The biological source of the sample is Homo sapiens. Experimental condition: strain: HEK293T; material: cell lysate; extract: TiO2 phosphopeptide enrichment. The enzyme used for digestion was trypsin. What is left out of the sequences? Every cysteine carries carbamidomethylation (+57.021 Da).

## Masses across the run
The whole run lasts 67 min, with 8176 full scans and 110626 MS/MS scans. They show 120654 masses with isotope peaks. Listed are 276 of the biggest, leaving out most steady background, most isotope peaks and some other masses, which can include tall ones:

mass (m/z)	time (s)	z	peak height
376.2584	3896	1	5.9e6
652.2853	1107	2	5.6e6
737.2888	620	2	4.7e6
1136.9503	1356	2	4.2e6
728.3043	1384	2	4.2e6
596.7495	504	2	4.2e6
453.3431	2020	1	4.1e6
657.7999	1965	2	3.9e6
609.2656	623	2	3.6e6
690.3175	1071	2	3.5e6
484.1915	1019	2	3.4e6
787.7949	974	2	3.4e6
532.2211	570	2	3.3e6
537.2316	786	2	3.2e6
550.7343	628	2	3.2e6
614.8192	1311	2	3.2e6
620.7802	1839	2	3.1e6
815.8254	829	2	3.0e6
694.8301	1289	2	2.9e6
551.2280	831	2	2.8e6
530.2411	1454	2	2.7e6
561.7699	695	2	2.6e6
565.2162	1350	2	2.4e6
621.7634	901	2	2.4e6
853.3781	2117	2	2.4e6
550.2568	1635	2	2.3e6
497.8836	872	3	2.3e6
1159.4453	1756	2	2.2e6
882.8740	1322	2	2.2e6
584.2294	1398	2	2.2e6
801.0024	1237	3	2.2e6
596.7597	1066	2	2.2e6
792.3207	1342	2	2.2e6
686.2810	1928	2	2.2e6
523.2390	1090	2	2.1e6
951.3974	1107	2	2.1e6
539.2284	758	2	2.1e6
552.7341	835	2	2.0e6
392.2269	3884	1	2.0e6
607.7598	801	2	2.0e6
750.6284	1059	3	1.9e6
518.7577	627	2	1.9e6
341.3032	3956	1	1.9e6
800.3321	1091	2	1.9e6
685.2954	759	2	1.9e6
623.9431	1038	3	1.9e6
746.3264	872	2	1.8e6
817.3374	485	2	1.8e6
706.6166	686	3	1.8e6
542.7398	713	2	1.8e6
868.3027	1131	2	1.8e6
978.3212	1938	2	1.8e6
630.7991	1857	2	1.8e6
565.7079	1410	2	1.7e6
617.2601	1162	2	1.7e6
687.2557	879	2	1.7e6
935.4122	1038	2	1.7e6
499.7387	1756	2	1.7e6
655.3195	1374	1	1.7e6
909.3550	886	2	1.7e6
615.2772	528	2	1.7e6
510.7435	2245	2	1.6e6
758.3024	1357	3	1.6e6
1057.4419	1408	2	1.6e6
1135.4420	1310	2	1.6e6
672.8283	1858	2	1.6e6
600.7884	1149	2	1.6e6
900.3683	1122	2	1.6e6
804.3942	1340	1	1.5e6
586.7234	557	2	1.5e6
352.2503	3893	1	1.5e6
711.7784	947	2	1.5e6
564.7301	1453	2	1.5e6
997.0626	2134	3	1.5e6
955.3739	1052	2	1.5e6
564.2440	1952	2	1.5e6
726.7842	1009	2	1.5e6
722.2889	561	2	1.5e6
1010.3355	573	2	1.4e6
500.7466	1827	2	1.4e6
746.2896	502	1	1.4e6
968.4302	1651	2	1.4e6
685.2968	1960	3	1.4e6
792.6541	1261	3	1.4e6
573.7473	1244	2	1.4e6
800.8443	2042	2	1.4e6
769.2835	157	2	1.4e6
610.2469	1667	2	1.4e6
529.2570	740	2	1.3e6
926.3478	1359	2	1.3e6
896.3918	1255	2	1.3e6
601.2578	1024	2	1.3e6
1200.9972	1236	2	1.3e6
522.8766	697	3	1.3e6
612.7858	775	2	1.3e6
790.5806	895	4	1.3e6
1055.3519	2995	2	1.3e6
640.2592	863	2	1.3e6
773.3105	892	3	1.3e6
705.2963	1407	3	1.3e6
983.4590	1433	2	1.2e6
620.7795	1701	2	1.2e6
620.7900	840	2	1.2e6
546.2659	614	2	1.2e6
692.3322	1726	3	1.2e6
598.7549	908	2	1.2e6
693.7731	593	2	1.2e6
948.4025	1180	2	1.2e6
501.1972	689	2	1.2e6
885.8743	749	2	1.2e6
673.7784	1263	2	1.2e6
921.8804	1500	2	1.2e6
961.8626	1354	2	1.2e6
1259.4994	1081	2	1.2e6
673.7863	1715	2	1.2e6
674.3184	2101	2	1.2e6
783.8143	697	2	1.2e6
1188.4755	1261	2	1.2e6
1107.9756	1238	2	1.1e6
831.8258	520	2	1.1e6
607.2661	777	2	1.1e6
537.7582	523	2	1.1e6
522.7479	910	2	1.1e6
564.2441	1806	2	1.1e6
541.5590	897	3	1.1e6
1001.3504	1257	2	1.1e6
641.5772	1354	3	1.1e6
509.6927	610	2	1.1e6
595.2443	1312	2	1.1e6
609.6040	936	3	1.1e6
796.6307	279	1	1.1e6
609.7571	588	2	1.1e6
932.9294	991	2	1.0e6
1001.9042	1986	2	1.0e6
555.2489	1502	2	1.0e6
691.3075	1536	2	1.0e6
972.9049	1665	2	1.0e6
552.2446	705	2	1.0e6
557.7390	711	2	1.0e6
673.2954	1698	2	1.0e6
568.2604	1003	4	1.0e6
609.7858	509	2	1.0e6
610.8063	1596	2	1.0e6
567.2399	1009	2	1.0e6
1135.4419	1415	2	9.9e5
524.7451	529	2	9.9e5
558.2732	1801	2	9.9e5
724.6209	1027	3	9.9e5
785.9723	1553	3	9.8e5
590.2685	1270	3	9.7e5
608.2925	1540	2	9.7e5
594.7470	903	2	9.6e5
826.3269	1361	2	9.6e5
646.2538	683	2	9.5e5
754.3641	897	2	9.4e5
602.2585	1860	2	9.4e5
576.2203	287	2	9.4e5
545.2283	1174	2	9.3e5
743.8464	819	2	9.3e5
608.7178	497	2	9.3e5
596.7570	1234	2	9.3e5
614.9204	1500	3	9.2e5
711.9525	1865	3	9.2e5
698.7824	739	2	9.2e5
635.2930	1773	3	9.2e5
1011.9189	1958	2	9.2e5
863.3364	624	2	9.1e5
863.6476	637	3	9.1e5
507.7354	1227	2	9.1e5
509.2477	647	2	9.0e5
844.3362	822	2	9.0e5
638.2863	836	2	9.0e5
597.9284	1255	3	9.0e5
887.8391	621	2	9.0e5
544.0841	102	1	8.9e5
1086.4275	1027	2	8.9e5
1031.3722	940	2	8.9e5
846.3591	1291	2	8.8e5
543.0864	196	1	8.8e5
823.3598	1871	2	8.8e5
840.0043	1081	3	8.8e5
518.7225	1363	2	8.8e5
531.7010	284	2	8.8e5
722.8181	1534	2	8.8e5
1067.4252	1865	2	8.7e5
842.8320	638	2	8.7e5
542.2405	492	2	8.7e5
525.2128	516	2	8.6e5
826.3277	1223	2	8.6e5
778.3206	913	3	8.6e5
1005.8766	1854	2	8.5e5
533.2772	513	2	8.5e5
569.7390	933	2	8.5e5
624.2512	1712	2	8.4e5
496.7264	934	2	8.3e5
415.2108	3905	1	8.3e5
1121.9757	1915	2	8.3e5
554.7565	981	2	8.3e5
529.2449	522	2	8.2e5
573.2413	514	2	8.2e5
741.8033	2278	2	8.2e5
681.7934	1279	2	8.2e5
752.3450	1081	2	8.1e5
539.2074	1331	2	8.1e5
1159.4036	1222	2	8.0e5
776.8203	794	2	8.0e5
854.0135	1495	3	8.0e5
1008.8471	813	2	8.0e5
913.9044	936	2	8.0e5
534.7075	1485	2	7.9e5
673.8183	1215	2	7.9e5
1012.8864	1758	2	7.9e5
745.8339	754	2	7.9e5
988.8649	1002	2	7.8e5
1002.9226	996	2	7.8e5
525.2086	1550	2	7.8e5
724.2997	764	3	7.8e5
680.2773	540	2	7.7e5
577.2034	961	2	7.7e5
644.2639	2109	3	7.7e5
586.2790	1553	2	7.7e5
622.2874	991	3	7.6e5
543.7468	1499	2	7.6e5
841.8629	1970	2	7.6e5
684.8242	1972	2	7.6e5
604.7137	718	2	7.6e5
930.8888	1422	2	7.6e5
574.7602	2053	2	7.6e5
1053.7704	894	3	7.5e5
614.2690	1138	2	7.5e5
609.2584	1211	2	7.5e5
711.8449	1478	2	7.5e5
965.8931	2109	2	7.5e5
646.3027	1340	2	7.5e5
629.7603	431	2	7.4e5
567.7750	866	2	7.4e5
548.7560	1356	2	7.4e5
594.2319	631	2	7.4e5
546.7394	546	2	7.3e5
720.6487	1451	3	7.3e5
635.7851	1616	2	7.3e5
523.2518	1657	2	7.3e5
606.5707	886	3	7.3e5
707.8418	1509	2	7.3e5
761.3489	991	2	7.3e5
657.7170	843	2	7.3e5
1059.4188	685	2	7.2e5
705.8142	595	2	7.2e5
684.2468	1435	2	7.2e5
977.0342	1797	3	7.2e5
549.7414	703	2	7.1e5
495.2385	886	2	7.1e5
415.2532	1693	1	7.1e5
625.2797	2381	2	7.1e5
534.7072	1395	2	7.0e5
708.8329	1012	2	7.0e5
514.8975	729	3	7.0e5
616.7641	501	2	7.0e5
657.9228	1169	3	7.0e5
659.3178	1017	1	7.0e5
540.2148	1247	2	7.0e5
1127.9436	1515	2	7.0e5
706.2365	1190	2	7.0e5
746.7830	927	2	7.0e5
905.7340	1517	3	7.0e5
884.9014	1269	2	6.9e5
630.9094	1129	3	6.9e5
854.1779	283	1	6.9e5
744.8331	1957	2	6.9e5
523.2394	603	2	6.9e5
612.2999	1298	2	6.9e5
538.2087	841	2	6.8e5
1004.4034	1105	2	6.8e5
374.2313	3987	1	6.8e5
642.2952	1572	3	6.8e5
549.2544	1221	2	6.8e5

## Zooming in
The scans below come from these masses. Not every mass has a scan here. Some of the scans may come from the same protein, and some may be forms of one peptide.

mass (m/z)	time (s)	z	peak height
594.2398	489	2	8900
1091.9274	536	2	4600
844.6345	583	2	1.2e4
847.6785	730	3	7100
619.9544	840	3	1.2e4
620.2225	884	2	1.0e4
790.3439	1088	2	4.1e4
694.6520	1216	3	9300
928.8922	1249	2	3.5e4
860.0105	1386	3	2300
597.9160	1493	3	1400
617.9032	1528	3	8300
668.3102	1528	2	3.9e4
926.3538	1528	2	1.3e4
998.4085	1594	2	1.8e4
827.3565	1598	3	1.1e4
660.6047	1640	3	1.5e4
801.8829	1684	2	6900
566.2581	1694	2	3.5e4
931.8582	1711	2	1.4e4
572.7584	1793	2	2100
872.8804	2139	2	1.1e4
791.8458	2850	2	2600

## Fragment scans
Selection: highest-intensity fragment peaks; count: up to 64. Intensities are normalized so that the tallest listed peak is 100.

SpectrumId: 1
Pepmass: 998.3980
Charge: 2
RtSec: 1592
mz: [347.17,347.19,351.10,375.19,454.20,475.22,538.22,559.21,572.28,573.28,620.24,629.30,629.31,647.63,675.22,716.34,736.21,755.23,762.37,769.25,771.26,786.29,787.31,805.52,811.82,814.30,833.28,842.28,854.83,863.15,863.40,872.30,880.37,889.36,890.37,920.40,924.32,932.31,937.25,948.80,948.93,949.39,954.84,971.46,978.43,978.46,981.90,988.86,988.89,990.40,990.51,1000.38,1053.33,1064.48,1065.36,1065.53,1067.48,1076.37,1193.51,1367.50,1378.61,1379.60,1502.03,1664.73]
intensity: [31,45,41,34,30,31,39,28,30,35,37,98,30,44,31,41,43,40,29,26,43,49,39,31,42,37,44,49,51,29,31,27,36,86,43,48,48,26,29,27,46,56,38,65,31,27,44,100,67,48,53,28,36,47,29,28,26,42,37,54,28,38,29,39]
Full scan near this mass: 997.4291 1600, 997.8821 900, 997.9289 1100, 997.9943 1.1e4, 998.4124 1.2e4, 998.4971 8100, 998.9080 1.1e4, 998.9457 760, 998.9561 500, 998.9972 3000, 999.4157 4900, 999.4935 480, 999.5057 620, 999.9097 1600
Peptide call: SMGVY[+79.9663]GQESGGFSGPGENR 90%; alternatively S[+79.9663]MGVYGQESGGFSGPGENR 10%
Localization is not certain.
Peak assignments under the best match: 475.22 y4 | 572.28 y5 | 629.30 y6 | 716.34 y7 | 863.40 y8 | 1064.48 y11 | 1193.51 y12 | 1378.61 y14 | 889.36 y17++ | 675.22 b6 | 932.31 b8 | 1076.37 b10 | 1367.50 b13 | 880.37 y17-H2O++ | 1379.60 y14 isotope

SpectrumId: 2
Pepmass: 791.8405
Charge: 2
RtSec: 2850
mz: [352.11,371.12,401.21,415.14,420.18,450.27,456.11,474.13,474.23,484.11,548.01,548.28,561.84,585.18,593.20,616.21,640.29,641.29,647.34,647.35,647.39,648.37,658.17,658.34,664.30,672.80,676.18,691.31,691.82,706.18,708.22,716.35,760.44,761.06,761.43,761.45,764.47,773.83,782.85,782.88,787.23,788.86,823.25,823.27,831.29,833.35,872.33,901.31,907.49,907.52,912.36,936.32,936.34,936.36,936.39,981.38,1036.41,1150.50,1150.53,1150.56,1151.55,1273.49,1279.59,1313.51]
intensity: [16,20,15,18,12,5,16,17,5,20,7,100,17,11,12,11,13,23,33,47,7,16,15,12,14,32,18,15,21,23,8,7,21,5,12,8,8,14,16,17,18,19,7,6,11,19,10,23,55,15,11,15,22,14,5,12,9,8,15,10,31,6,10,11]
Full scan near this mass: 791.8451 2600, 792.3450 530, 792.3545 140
Peptide call: DSTEY[+79.9663]FIVFEPR 90%
Peak assignments: 401.21 y3 | 548.28 y4 | 647.35 y5 | 760.44 y6 | 907.49 y7 | 1150.53 y8 | 1279.59 y9 | 640.29 y9++ | 676.18 b5 | 823.25 b6 | 936.34 b7 | 415.14 b4-H2O | 658.17 b5-H2O | 782.85 p-H2O++

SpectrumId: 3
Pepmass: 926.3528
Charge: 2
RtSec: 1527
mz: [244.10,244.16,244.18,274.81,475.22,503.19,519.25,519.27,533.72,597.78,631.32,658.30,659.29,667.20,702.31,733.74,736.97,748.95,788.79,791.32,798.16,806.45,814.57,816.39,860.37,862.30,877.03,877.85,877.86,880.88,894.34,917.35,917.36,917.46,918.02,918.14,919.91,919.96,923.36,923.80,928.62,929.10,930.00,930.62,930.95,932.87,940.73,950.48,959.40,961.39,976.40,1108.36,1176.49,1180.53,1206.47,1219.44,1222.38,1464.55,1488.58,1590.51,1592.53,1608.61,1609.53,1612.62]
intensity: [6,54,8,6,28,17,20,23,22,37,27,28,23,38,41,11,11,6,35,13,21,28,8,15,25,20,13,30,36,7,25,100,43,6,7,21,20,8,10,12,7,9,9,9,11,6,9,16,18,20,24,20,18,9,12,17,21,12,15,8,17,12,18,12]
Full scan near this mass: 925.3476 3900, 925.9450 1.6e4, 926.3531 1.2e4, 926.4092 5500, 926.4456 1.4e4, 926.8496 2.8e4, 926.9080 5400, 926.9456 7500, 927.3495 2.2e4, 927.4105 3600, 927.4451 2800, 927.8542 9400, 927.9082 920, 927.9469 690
Peptide call: EFLEDY[+79.9663]DDDRDDPK 90%
Peak assignments: 244.16 y2 | 860.37 y7 | 519.25 b4 | 1222.38 b9 | 1590.51 b12-H2O | 917.35 p-H2O++

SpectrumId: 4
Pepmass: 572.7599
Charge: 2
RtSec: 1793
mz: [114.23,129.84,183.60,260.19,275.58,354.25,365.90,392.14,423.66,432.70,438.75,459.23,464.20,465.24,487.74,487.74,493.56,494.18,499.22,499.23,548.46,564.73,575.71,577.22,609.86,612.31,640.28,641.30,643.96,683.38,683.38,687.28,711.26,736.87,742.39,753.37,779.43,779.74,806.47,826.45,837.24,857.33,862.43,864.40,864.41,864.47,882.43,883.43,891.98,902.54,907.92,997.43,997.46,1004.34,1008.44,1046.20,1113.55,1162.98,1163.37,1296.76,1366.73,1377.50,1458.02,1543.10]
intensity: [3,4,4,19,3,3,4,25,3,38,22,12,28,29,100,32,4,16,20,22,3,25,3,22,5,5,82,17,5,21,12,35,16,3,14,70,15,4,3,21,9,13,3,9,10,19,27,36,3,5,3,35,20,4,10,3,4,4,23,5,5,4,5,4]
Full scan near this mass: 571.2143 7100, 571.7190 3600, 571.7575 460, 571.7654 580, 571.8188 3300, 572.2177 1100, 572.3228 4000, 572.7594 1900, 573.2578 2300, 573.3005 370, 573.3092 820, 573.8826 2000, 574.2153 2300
Peptide call: FDELY[+79.9663]HLK 98%
Peak assignments: 260.19 y2 | 640.28 y4 | 753.37 y5 | 997.43 y7 | 499.22 y7++ | 392.14 b3 | 864.40 y6-H2O | 432.70 y6-H2O++ | 494.18 int LY[+79.9663]H

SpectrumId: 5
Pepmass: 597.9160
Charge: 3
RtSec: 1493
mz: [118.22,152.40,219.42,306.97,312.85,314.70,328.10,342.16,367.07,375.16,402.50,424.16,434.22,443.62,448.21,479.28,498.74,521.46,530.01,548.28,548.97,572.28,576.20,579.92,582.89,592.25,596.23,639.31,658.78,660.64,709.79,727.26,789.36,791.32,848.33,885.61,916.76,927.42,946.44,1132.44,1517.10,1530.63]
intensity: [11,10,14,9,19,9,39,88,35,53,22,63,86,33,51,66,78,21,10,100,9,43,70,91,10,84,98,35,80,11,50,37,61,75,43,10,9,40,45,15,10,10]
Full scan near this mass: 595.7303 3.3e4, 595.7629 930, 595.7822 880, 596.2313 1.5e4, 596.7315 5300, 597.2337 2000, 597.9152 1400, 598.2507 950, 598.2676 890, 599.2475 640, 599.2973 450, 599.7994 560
Peptide call: GPGYTQY[+79.9663]GVSMHCVR 45%; alternatively GPGY[+79.9663]TQYGVSMHCVR 10%
Localization is not certain.
Peak assignments under the best match: 434.22 y3 | 789.36 y6 | 375.16 b4 | 927.42 y8-H2O | 592.25 p-NH3+++

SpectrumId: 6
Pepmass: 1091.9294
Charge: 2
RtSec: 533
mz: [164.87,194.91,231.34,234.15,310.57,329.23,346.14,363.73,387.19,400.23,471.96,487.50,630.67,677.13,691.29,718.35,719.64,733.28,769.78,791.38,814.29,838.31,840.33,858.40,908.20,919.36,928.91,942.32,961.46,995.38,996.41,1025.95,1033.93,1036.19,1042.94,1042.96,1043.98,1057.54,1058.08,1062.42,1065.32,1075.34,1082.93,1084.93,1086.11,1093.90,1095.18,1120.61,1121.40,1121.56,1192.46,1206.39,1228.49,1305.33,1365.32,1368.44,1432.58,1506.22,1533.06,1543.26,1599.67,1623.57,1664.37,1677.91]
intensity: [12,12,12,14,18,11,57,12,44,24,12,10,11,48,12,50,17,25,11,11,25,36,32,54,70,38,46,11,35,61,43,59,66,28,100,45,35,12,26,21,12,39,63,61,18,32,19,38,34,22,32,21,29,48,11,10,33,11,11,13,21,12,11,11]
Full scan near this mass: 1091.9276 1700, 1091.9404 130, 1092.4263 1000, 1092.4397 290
Peptide call: SSGNSSSSGSGSGSTS[+79.9663]AGSSSPGAR 65%; alternatively SSGNSSSSGSGSGSTSAGSSS[+79.9663]PGAR 5%
Localization is not certain.
Peak assignments under the best match: 400.23 y4 | 718.35 y8 | 1432.58 y16 | 919.36 y21++ | 346.14 b4 | 838.31 b10 | 858.40 y10-H3PO4 | 733.28 b9-H2O | 1042.94 p-H3PO4++ | 1082.93 p-H2O++

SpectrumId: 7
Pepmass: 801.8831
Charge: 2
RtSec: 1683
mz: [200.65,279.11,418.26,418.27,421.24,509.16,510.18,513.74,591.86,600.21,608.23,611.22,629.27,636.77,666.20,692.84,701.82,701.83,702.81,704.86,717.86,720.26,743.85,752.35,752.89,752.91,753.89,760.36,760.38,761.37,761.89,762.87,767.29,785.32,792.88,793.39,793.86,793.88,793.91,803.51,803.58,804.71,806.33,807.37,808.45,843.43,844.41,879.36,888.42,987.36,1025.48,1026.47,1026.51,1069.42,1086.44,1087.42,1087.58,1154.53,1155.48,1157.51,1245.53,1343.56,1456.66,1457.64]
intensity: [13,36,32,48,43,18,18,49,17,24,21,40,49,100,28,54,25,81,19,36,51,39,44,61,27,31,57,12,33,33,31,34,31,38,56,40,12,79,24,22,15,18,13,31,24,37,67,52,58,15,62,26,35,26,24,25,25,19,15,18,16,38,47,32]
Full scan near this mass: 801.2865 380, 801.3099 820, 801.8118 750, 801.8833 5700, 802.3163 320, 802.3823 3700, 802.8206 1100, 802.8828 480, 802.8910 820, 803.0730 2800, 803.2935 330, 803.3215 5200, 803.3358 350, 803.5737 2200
Peptide call: VTTFEHQY[+79.9663]VSAIK 99%
Peak assignments: 418.27 y4 | 760.36 y6 | 888.42 y7 | 1025.48 y8 | 1154.53 y9 | 701.83 y11++ | 752.35 y12++ | 1086.44 b8 | 636.77 b10++ | 1343.56 b11 | 1456.66 b12 | 743.85 y12-NH3++ | 1069.42 b8-NH3 | 752.89 p-H3PO4++ | 792.88 p-H2O++ | 509.16 int HQY[+79.9663]

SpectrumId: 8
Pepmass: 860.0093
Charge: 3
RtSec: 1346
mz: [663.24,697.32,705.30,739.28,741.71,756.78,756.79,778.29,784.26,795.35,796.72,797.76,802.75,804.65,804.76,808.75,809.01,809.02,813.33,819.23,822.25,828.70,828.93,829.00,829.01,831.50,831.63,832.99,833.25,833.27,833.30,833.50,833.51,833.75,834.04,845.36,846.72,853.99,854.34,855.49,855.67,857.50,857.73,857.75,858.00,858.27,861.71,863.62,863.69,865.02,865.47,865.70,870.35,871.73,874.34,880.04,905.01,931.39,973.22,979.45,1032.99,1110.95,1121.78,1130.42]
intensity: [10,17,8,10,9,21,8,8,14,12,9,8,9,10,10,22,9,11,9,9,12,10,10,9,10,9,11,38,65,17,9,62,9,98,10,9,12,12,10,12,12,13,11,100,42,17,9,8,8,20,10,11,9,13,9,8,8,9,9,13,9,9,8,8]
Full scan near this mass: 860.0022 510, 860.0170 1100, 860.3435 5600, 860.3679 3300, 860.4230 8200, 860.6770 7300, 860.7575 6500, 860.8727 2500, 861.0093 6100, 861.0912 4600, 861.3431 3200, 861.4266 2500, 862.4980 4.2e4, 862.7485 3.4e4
Peptide call: unidentified

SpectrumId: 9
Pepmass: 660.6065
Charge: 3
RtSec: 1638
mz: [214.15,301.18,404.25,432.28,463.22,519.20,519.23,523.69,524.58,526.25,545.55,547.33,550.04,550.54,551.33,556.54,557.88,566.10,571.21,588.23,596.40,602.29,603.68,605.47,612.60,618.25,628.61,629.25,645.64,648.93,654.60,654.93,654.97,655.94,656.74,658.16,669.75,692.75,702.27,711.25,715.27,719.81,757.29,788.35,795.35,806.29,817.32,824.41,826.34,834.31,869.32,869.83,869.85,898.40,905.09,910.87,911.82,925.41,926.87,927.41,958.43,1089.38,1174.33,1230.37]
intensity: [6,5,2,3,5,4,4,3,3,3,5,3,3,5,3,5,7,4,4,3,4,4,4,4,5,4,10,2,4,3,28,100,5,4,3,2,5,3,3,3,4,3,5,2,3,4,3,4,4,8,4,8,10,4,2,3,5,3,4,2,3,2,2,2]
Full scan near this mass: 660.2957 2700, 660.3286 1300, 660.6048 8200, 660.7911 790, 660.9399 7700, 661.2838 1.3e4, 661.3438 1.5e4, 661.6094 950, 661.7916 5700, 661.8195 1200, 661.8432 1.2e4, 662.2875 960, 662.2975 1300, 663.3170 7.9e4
Peptide call: QLAHIY[+79.9663]HY[+79.9663]Y[+79.9663]IHGPK 55%
Peak assignments: 551.33 y5 | 519.20 y7++ | 834.31 y11++ | 556.54 y11+++ | 869.83 y12++ | 788.35 b6-H2O | 925.41 b7-H2O | 654.60 p-H2O+++ | 654.93 p-NH3+++

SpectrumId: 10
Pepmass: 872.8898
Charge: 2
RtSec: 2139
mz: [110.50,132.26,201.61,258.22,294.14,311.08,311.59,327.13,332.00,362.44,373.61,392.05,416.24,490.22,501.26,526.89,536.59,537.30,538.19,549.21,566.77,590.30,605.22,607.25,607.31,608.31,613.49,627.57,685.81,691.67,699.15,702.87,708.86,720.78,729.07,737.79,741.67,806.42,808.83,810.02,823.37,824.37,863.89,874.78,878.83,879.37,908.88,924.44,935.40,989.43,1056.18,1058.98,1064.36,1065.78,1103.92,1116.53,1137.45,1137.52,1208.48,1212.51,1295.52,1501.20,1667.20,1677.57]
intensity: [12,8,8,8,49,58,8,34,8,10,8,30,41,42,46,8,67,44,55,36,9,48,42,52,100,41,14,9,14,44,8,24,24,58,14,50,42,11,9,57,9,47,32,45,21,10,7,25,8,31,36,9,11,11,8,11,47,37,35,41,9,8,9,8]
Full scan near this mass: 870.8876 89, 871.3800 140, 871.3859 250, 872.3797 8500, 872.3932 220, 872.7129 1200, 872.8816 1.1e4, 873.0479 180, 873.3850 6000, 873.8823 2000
Peptide call: unassigned

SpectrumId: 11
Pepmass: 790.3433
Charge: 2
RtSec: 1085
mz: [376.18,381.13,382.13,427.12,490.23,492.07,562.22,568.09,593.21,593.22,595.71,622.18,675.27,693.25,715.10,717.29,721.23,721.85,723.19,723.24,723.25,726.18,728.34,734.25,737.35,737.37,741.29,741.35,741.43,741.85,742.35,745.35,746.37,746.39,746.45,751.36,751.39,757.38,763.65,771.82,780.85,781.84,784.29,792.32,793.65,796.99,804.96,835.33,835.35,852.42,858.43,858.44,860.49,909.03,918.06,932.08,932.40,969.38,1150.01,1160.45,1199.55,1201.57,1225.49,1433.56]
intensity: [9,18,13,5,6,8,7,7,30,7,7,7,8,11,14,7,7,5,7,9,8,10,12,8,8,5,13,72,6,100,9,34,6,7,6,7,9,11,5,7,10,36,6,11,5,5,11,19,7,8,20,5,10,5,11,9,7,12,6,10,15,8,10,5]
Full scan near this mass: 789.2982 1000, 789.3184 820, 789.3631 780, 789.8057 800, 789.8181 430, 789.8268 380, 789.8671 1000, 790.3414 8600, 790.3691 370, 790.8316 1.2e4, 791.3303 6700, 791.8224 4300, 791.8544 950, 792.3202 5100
Peptide call: GRS[+79.9663]PDELPSAGGDGGK 99%
Peak assignments: 376.18 y4 | 490.23 y6 | 745.35 y9 | 858.43 y10 | 1199.55 y13 | 381.13 b3 | 593.21 b5 | 835.33 b7 | 932.40 b8 | 1433.56 b15 | 717.29 b15++ | 675.27 y14-NH3++ | 737.35 b7-H3PO4 | 741.35 p-H3PO4++ | 781.84 p-NH3++ | 741.85 p-H3PO4++ isotope

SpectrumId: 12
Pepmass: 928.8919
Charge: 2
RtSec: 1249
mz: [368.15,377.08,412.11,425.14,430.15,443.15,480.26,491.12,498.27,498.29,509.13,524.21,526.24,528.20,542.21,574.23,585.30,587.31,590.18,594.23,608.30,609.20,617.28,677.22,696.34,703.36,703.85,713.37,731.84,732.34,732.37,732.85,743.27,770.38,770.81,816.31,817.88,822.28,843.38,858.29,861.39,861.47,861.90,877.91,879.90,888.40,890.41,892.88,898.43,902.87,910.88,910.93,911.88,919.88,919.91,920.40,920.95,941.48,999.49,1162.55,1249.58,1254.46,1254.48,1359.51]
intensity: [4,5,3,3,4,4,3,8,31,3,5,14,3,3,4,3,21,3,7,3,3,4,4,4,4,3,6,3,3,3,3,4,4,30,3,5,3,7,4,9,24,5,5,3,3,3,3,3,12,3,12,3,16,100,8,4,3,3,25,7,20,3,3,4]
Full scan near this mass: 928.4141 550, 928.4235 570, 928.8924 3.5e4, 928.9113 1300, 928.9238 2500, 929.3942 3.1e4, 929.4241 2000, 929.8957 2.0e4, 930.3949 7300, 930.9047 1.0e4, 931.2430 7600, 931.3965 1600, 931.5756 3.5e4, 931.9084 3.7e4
Peptide call: NQEKY[+79.9663]DKHMSEHTK with an M+2 precursor 40%
Peak assignments: 732.34 y6 | 743.27 b5 | 858.29 b6 | 1254.48 b9

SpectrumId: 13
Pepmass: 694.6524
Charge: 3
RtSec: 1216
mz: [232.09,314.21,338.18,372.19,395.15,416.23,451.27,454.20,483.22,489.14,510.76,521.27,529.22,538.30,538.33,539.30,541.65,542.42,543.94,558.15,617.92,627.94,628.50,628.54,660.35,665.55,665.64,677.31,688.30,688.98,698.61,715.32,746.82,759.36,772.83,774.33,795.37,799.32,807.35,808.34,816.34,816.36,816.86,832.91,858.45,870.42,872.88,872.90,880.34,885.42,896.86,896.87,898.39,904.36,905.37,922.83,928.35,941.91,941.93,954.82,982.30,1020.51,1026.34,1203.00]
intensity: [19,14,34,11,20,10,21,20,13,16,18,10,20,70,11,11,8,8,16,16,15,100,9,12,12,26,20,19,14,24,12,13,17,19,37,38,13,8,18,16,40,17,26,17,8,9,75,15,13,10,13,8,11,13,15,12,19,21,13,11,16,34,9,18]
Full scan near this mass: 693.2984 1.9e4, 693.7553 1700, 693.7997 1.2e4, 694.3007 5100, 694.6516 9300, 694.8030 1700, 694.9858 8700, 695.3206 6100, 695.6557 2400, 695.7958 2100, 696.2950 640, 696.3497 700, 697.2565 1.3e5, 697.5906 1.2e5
Peptide call: SLHLSPQEQSASY[+79.9663]QDRR 85%
Peak assignments: 904.36 y6 | 772.83 y12++ | 816.34 y13++ | 872.88 y14++ | 627.94 y15+++ | 665.64 y16+++ | 338.18 b3 | 451.27 b4 | 538.30 b5 | 1020.51 b9 | 510.76 b9++ | 799.32 y5-H2O | 807.35 y13-H2O++ | 688.98 p-NH3+++ | 483.22 int PQEQ | 489.14 int SASY[+79.9663]

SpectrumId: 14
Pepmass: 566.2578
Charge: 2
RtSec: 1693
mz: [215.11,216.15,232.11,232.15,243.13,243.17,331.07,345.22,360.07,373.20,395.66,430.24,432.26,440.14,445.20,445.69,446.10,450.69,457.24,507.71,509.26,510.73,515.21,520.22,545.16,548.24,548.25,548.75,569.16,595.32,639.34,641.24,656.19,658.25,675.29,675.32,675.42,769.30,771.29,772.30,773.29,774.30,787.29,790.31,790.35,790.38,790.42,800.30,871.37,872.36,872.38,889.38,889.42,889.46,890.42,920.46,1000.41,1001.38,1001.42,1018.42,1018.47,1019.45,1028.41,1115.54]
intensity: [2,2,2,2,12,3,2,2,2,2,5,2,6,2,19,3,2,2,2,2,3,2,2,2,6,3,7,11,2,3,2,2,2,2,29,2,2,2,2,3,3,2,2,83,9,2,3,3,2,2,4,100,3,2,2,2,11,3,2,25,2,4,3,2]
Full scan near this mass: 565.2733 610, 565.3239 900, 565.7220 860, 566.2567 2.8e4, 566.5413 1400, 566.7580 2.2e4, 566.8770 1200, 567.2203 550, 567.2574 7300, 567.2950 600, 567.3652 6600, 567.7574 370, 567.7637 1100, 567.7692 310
Peptide call: LEVDY[+79.9663]SIGR 99%
Peak assignments: 345.22 y3 | 432.26 y4 | 675.29 y5 | 790.31 y6 | 395.66 y6++ | 889.38 y7 | 445.20 y7++ | 1018.42 y8 | 243.13 b2 | 457.24 b4 | 787.29 b6 | 215.11 y2-NH3 | 772.30 y6-H2O | 773.29 y6-NH3 | 871.37 y7-H2O | 872.36 y7-NH3 | 1000.41 y8-H2O | 1001.38 y8-NH3 | 331.07 int Y[+79.9663]S | 545.16 int VDY[+79.9663]S

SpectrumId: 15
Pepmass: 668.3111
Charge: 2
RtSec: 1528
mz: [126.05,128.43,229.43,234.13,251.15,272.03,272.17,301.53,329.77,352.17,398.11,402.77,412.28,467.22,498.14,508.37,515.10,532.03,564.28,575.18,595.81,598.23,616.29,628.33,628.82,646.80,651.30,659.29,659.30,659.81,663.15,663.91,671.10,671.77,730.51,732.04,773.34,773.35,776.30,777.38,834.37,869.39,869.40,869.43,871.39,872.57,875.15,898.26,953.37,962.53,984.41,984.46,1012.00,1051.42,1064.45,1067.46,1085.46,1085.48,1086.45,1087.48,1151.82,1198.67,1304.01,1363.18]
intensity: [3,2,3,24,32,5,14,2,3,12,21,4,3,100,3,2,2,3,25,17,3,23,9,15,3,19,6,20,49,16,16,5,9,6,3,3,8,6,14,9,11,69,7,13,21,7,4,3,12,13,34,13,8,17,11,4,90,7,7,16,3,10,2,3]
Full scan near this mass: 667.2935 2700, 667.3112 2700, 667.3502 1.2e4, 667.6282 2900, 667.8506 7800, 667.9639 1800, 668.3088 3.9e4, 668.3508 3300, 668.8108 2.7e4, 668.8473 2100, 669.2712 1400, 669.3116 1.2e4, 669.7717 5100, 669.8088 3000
Peptide call: HLTDPSY[+79.9663]GIPR 99%
Peak assignments: 272.17 y2 | 869.39 y7 | 984.41 y8 | 1085.46 y9 | 251.15 b2 | 467.22 b4 | 564.28 b5 | 651.30 b6 | 1064.45 b9 | 1067.46 y9-H2O | 659.30 p-H2O++ | 598.23 int PSY[+79.9663]GI

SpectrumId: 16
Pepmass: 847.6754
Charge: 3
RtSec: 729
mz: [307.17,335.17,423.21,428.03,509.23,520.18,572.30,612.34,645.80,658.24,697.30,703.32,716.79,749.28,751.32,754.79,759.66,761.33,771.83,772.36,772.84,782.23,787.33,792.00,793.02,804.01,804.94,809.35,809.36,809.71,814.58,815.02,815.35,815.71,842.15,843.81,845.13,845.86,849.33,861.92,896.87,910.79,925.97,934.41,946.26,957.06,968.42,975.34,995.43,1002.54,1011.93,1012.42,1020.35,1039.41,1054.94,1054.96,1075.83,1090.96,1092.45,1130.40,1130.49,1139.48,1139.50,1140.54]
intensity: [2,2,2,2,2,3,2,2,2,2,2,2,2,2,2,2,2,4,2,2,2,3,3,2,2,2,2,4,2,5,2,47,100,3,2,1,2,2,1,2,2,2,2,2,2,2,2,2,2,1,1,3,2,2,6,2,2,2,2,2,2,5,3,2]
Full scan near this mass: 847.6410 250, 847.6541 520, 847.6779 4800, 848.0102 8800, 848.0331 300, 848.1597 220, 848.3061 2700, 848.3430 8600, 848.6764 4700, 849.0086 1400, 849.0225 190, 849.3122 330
Peptide call: S[+79.9663]PPASSAASADQHSQSGSSSDNTER 60%
Peak assignments: 1039.41 y10 | 896.87 y17++ | 1054.94 y21++ | 759.66 y23+++ | 792.00 y24+++ | 520.18 b5 | 749.28 b8 | 751.32 y14-H2O++ | 1130.49 y23-NH3++ | 335.17 b4-H3PO4 | 509.23 b6-H3PO4 | 815.02 p-H3PO4+++ | 815.35 p-H3PO4+++ isotope

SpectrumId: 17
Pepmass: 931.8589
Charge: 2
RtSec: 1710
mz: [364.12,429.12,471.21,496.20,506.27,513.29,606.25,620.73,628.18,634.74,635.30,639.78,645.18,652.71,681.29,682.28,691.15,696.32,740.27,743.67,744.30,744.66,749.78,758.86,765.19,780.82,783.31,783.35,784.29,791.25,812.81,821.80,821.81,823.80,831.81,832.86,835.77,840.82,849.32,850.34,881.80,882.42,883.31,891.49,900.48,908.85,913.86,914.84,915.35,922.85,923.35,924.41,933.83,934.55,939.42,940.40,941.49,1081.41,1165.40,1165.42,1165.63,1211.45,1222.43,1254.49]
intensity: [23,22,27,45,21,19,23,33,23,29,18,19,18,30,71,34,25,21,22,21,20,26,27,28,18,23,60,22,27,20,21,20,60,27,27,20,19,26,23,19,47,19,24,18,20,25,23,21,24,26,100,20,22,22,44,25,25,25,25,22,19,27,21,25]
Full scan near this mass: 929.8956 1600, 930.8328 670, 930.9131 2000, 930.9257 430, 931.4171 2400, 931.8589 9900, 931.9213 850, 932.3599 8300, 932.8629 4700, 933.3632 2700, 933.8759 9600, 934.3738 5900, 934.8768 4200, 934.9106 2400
Peptide call: QDHPSSMGVY[+79.9663]GQESGGF 55%
Peak assignments: 496.20 y5 | 681.29 y7 | 1211.45 y11 | 783.31 b7 | 939.42 b9 | 849.32 b16++ | 606.25 y6-H2O | 364.12 b3-NH3 | 1165.40 b10-NH3 | 1222.43 b11-NH3 | 740.27 b13-NH3++ | 840.82 b16-NH3++ | 922.85 p-H2O++ | 923.35 p-NH3++ | 429.12 int Y[+79.9663]GQ

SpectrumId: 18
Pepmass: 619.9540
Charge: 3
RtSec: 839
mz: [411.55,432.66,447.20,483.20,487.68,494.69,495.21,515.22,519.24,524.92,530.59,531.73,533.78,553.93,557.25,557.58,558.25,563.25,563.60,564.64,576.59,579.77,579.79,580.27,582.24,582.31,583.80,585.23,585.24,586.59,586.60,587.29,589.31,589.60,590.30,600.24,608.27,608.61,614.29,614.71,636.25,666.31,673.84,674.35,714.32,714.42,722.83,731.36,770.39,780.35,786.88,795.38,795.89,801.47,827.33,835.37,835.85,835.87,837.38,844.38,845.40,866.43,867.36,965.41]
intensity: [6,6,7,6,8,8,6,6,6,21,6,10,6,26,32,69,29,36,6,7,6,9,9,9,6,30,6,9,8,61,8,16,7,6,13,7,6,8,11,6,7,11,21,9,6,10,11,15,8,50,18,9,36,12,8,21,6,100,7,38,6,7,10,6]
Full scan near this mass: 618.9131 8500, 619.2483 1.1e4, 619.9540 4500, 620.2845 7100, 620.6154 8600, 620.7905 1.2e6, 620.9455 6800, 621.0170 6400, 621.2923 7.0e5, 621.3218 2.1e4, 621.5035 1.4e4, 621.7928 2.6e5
Peptide call: GIQDNS[+79.9663]PQHSVENKPK 90%
Peak assignments: 714.42 y6 | 533.78 y9++ | 582.31 y10++ | 722.83 y12++ | 780.35 y13++ | 844.38 y14++ | 563.25 y14+++ | 673.84 y12-H3PO4++ | 714.32 y12-NH3++ | 731.36 y13-H3PO4++ | 795.38 y14-H3PO4++ | 835.37 y14-H2O++ | 835.87 y14-NH3++ | 587.29 p-H3PO4+++ | 614.29 p-NH3+++

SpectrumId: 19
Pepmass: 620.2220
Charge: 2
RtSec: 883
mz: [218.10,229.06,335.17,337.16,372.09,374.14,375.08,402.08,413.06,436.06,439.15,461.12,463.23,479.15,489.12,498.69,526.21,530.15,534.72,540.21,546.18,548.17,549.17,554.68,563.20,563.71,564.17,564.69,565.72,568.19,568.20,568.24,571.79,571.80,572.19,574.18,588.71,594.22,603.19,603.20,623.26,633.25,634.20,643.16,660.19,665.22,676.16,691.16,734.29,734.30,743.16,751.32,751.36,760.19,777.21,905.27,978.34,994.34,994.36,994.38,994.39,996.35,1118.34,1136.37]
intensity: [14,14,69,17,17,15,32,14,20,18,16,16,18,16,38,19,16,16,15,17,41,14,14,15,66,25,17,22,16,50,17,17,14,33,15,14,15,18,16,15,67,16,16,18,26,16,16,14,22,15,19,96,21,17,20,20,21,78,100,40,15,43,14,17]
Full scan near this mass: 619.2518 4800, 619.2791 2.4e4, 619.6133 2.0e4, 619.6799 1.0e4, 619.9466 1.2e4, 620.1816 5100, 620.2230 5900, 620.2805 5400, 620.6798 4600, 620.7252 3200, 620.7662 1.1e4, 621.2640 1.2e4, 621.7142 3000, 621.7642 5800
Peptide call: NMY[+79.9663]QCQMGK 99%
Peak assignments: 335.17 y3 | 463.23 y4 | 623.26 y5 | 751.32 y6 | 994.36 y7 | 563.20 y8++ | 489.12 b3 | 777.21 b5 | 905.27 b6 | 734.29 y6-NH3 | 554.68 y8-NH3++ | 229.06 b2-NH3 | 760.19 b5-NH3 | 461.12 a3 | 660.19 int Y[+79.9663]QCQ

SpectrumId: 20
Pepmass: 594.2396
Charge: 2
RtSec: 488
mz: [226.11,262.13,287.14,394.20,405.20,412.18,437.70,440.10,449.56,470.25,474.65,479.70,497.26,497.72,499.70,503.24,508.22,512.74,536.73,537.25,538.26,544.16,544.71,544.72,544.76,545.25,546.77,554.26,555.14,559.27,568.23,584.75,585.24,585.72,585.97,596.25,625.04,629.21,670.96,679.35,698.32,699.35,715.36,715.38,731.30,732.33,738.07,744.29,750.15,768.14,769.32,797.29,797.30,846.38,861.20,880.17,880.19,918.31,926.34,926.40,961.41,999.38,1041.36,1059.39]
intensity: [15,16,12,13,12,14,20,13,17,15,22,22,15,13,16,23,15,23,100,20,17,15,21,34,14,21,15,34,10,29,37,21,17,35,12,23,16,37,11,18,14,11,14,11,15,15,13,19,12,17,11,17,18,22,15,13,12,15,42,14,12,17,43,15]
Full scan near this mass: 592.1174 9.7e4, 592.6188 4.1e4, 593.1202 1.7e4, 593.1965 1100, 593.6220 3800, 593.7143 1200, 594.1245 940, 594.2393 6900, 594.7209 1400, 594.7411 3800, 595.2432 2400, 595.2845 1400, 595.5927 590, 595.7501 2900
Peptide call: DGGY[+79.9663]RPAEDK 99%
Peak assignments: 559.27 y5 | 715.38 y6 | 479.70 y7++ | 508.22 y8++ | 536.73 y9++ | 629.21 b5 | 797.29 b7 | 926.34 b8 | 1041.36 b9 | 499.70 y8-NH3++ | 545.25 p-H3PO4++ | 585.24 p-H2O++ | 585.72 p-NH3++ | 568.23 int Y[+79.9663]RPA

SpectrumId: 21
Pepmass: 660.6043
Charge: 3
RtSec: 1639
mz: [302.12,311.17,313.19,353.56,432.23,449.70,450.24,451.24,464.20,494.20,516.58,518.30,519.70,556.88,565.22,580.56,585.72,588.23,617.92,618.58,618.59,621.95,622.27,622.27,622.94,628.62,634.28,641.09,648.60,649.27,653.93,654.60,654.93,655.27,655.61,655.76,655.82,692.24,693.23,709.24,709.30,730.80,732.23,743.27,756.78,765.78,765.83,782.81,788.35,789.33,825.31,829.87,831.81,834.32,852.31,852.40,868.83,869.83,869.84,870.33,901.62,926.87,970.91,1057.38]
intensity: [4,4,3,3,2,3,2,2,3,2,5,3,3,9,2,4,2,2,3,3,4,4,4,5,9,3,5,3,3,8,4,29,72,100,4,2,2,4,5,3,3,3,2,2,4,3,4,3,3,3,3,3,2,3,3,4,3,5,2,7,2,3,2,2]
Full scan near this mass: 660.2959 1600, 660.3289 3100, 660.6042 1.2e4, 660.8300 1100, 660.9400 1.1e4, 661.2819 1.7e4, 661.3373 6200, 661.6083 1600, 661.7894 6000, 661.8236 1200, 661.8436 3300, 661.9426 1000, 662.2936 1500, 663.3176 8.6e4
Peptide call: QLAHIY[+79.9663]HY[+79.9663]Y[+79.9663]IHGPK 60%
Peak assignments: 709.24 y9++ | 765.78 y10++ | 834.32 y11++ | 869.83 y12++ | 617.92 y13+++ | 313.19 b3 | 450.24 b4 | 868.83 b12++ | 432.23 b4-H2O | 788.35 b6-H2O | 789.33 b6-NH3 | 831.81 b11-NH3++ | 654.60 p-H2O+++ | 654.93 p-NH3+++ | 565.22 int AHIY[+79.9663] | 655.27 p-NH3+++ isotope | 870.33 y12++ isotope

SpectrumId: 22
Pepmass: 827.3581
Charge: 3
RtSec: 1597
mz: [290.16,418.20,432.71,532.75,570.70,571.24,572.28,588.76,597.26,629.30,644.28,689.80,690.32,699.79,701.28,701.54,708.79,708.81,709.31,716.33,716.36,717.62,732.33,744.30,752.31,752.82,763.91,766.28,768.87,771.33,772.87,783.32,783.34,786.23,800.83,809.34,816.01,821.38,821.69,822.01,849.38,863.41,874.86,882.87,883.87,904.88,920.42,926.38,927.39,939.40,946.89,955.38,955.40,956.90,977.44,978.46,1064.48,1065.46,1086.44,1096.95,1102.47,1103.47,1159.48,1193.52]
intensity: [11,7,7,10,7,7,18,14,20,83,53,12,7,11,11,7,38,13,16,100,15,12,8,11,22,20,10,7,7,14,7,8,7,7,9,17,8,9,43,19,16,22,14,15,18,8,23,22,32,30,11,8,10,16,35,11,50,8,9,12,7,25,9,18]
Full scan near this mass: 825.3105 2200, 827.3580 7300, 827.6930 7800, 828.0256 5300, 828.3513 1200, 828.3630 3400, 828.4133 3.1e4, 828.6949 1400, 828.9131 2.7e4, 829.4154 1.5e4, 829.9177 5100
Against scan 1, this peptide measures about 484.27 Da heavier. Recurring here: scan 1's y5, y6, y7, y8, y11 and y12. Shifted by that mass: that scan's b6 to 1159.48 (b11 here).
Peptide call: QDHPSSMGVYGQESGGFSGPGENR 99%
Peak assignments: 572.28 y5 | 629.30 y6 | 716.33 y7 | 863.41 y8 | 920.42 y9 | 977.44 y10 | 1064.48 y11 | 1193.52 y12 | 597.26 y12++ | 689.80 y14++ | 771.33 y15++ | 849.38 y17++ | 783.32 b7 | 939.40 b9 | 1102.47 b10 | 1159.48 b11 | 644.28 b12++ | 708.79 b13++ | 752.31 b14++ | 809.34 b16++ | 882.87 b17++ | 926.38 b18++ | 766.28 b7-NH3 | 571.24 b11-H2O++ | 699.79 b13-H2O++ | 800.83 b16-NH3++ | 821.69 p-NH3+++

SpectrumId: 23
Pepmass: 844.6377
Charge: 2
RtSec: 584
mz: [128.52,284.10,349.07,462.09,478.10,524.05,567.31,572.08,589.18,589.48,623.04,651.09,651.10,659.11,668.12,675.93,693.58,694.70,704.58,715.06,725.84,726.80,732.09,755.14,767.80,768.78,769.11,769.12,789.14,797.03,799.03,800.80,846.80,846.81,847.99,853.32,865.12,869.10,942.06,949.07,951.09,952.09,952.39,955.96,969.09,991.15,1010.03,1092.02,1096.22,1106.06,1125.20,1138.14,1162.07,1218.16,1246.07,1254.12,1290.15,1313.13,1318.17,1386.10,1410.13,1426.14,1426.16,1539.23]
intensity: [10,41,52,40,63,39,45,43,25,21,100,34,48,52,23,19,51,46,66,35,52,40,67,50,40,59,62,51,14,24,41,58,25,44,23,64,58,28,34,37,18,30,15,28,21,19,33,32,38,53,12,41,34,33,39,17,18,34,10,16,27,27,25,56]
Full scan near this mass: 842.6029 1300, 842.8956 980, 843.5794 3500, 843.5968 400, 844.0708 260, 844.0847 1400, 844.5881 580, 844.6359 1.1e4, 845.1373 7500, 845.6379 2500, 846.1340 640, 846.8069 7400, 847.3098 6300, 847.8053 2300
Peptide call: none found

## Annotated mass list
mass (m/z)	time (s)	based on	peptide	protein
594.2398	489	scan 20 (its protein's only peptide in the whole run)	DGGY[+79.9663]RPAEDK	ZBED1 (rests on one peptide)
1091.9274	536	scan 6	SSGNSSSSGSGSGSTS[+79.9663]AGSSSPGAR (uncertain)	ASPH, if the peptide is right
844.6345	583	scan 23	unassigned	-
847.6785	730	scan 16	S[+79.9663]PPASSAASADQHSQSGSSSDNTER (uncertain)	YAF2, if the peptide is right
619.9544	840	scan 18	GIQDNS[+79.9663]PQHSVENKPK	CCDC138
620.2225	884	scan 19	NMY[+79.9663]QCQMGK	POLR1B
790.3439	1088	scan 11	GRS[+79.9663]PDELPSAGGDGGK	DIAPH1
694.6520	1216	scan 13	SLHLSPQEQSASY[+79.9663]QDRR	DSN1
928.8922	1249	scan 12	NQEKY[+79.9663]DKHMSEHTK with an M+2 precursor (only a guess)	NUFIP1, if the peptide is right
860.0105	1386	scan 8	unassigned	-
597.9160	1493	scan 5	GPGYTQY[+79.9663]GVSMHCVR (only a guess)	POLR1B, if the peptide is right
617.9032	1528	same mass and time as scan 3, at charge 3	EFLEDY[+79.9663]DDDRDDPK	RBM25
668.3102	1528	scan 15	HLTDPSY[+79.9663]GIPR	POLR1B
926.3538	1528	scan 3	EFLEDY[+79.9663]DDDRDDPK	RBM25
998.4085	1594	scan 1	SMGVY[+79.9663]GQESGGFSGPGENR (site uncertain)	EWSR1
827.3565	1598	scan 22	QDHPSSMGVYGQESGGFSGPGENR	EWSR1
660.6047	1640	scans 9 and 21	QLAHIY[+79.9663]HY[+79.9663]Y[+79.9663]IHGPK (uncertain)	SMCHD1, if the peptide is right
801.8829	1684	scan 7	VTTFEHQY[+79.9663]VSAIK	GNA11
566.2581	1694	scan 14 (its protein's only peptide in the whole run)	LEVDY[+79.9663]SIGR	COPS7A (rests on one peptide)
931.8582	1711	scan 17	QDHPSSMGVY[+79.9663]GQESGGF (uncertain)	EWSR1, if the peptide is right
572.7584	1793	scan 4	FDELY[+79.9663]HLK	DLGAP4
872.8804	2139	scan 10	unassigned	-
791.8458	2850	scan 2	DSTEY[+79.9663]FIVFEPR	SMCHD1

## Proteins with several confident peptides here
- Scans 1 and 22: 2 peptides of RNA-binding protein EWS (EWSR1, Q01844). These scans cover residues 269-292 of its 656 residues. Scan 17 may belong here too.
- Scans 15 and 19: 2 peptides of DNA-directed RNA polymerase I subunit RPA2 (POLR1B, Q9H9Y6). These scans cover residues 18-28 and 685-693 of its 1135 residues. Scan 5 may belong here too.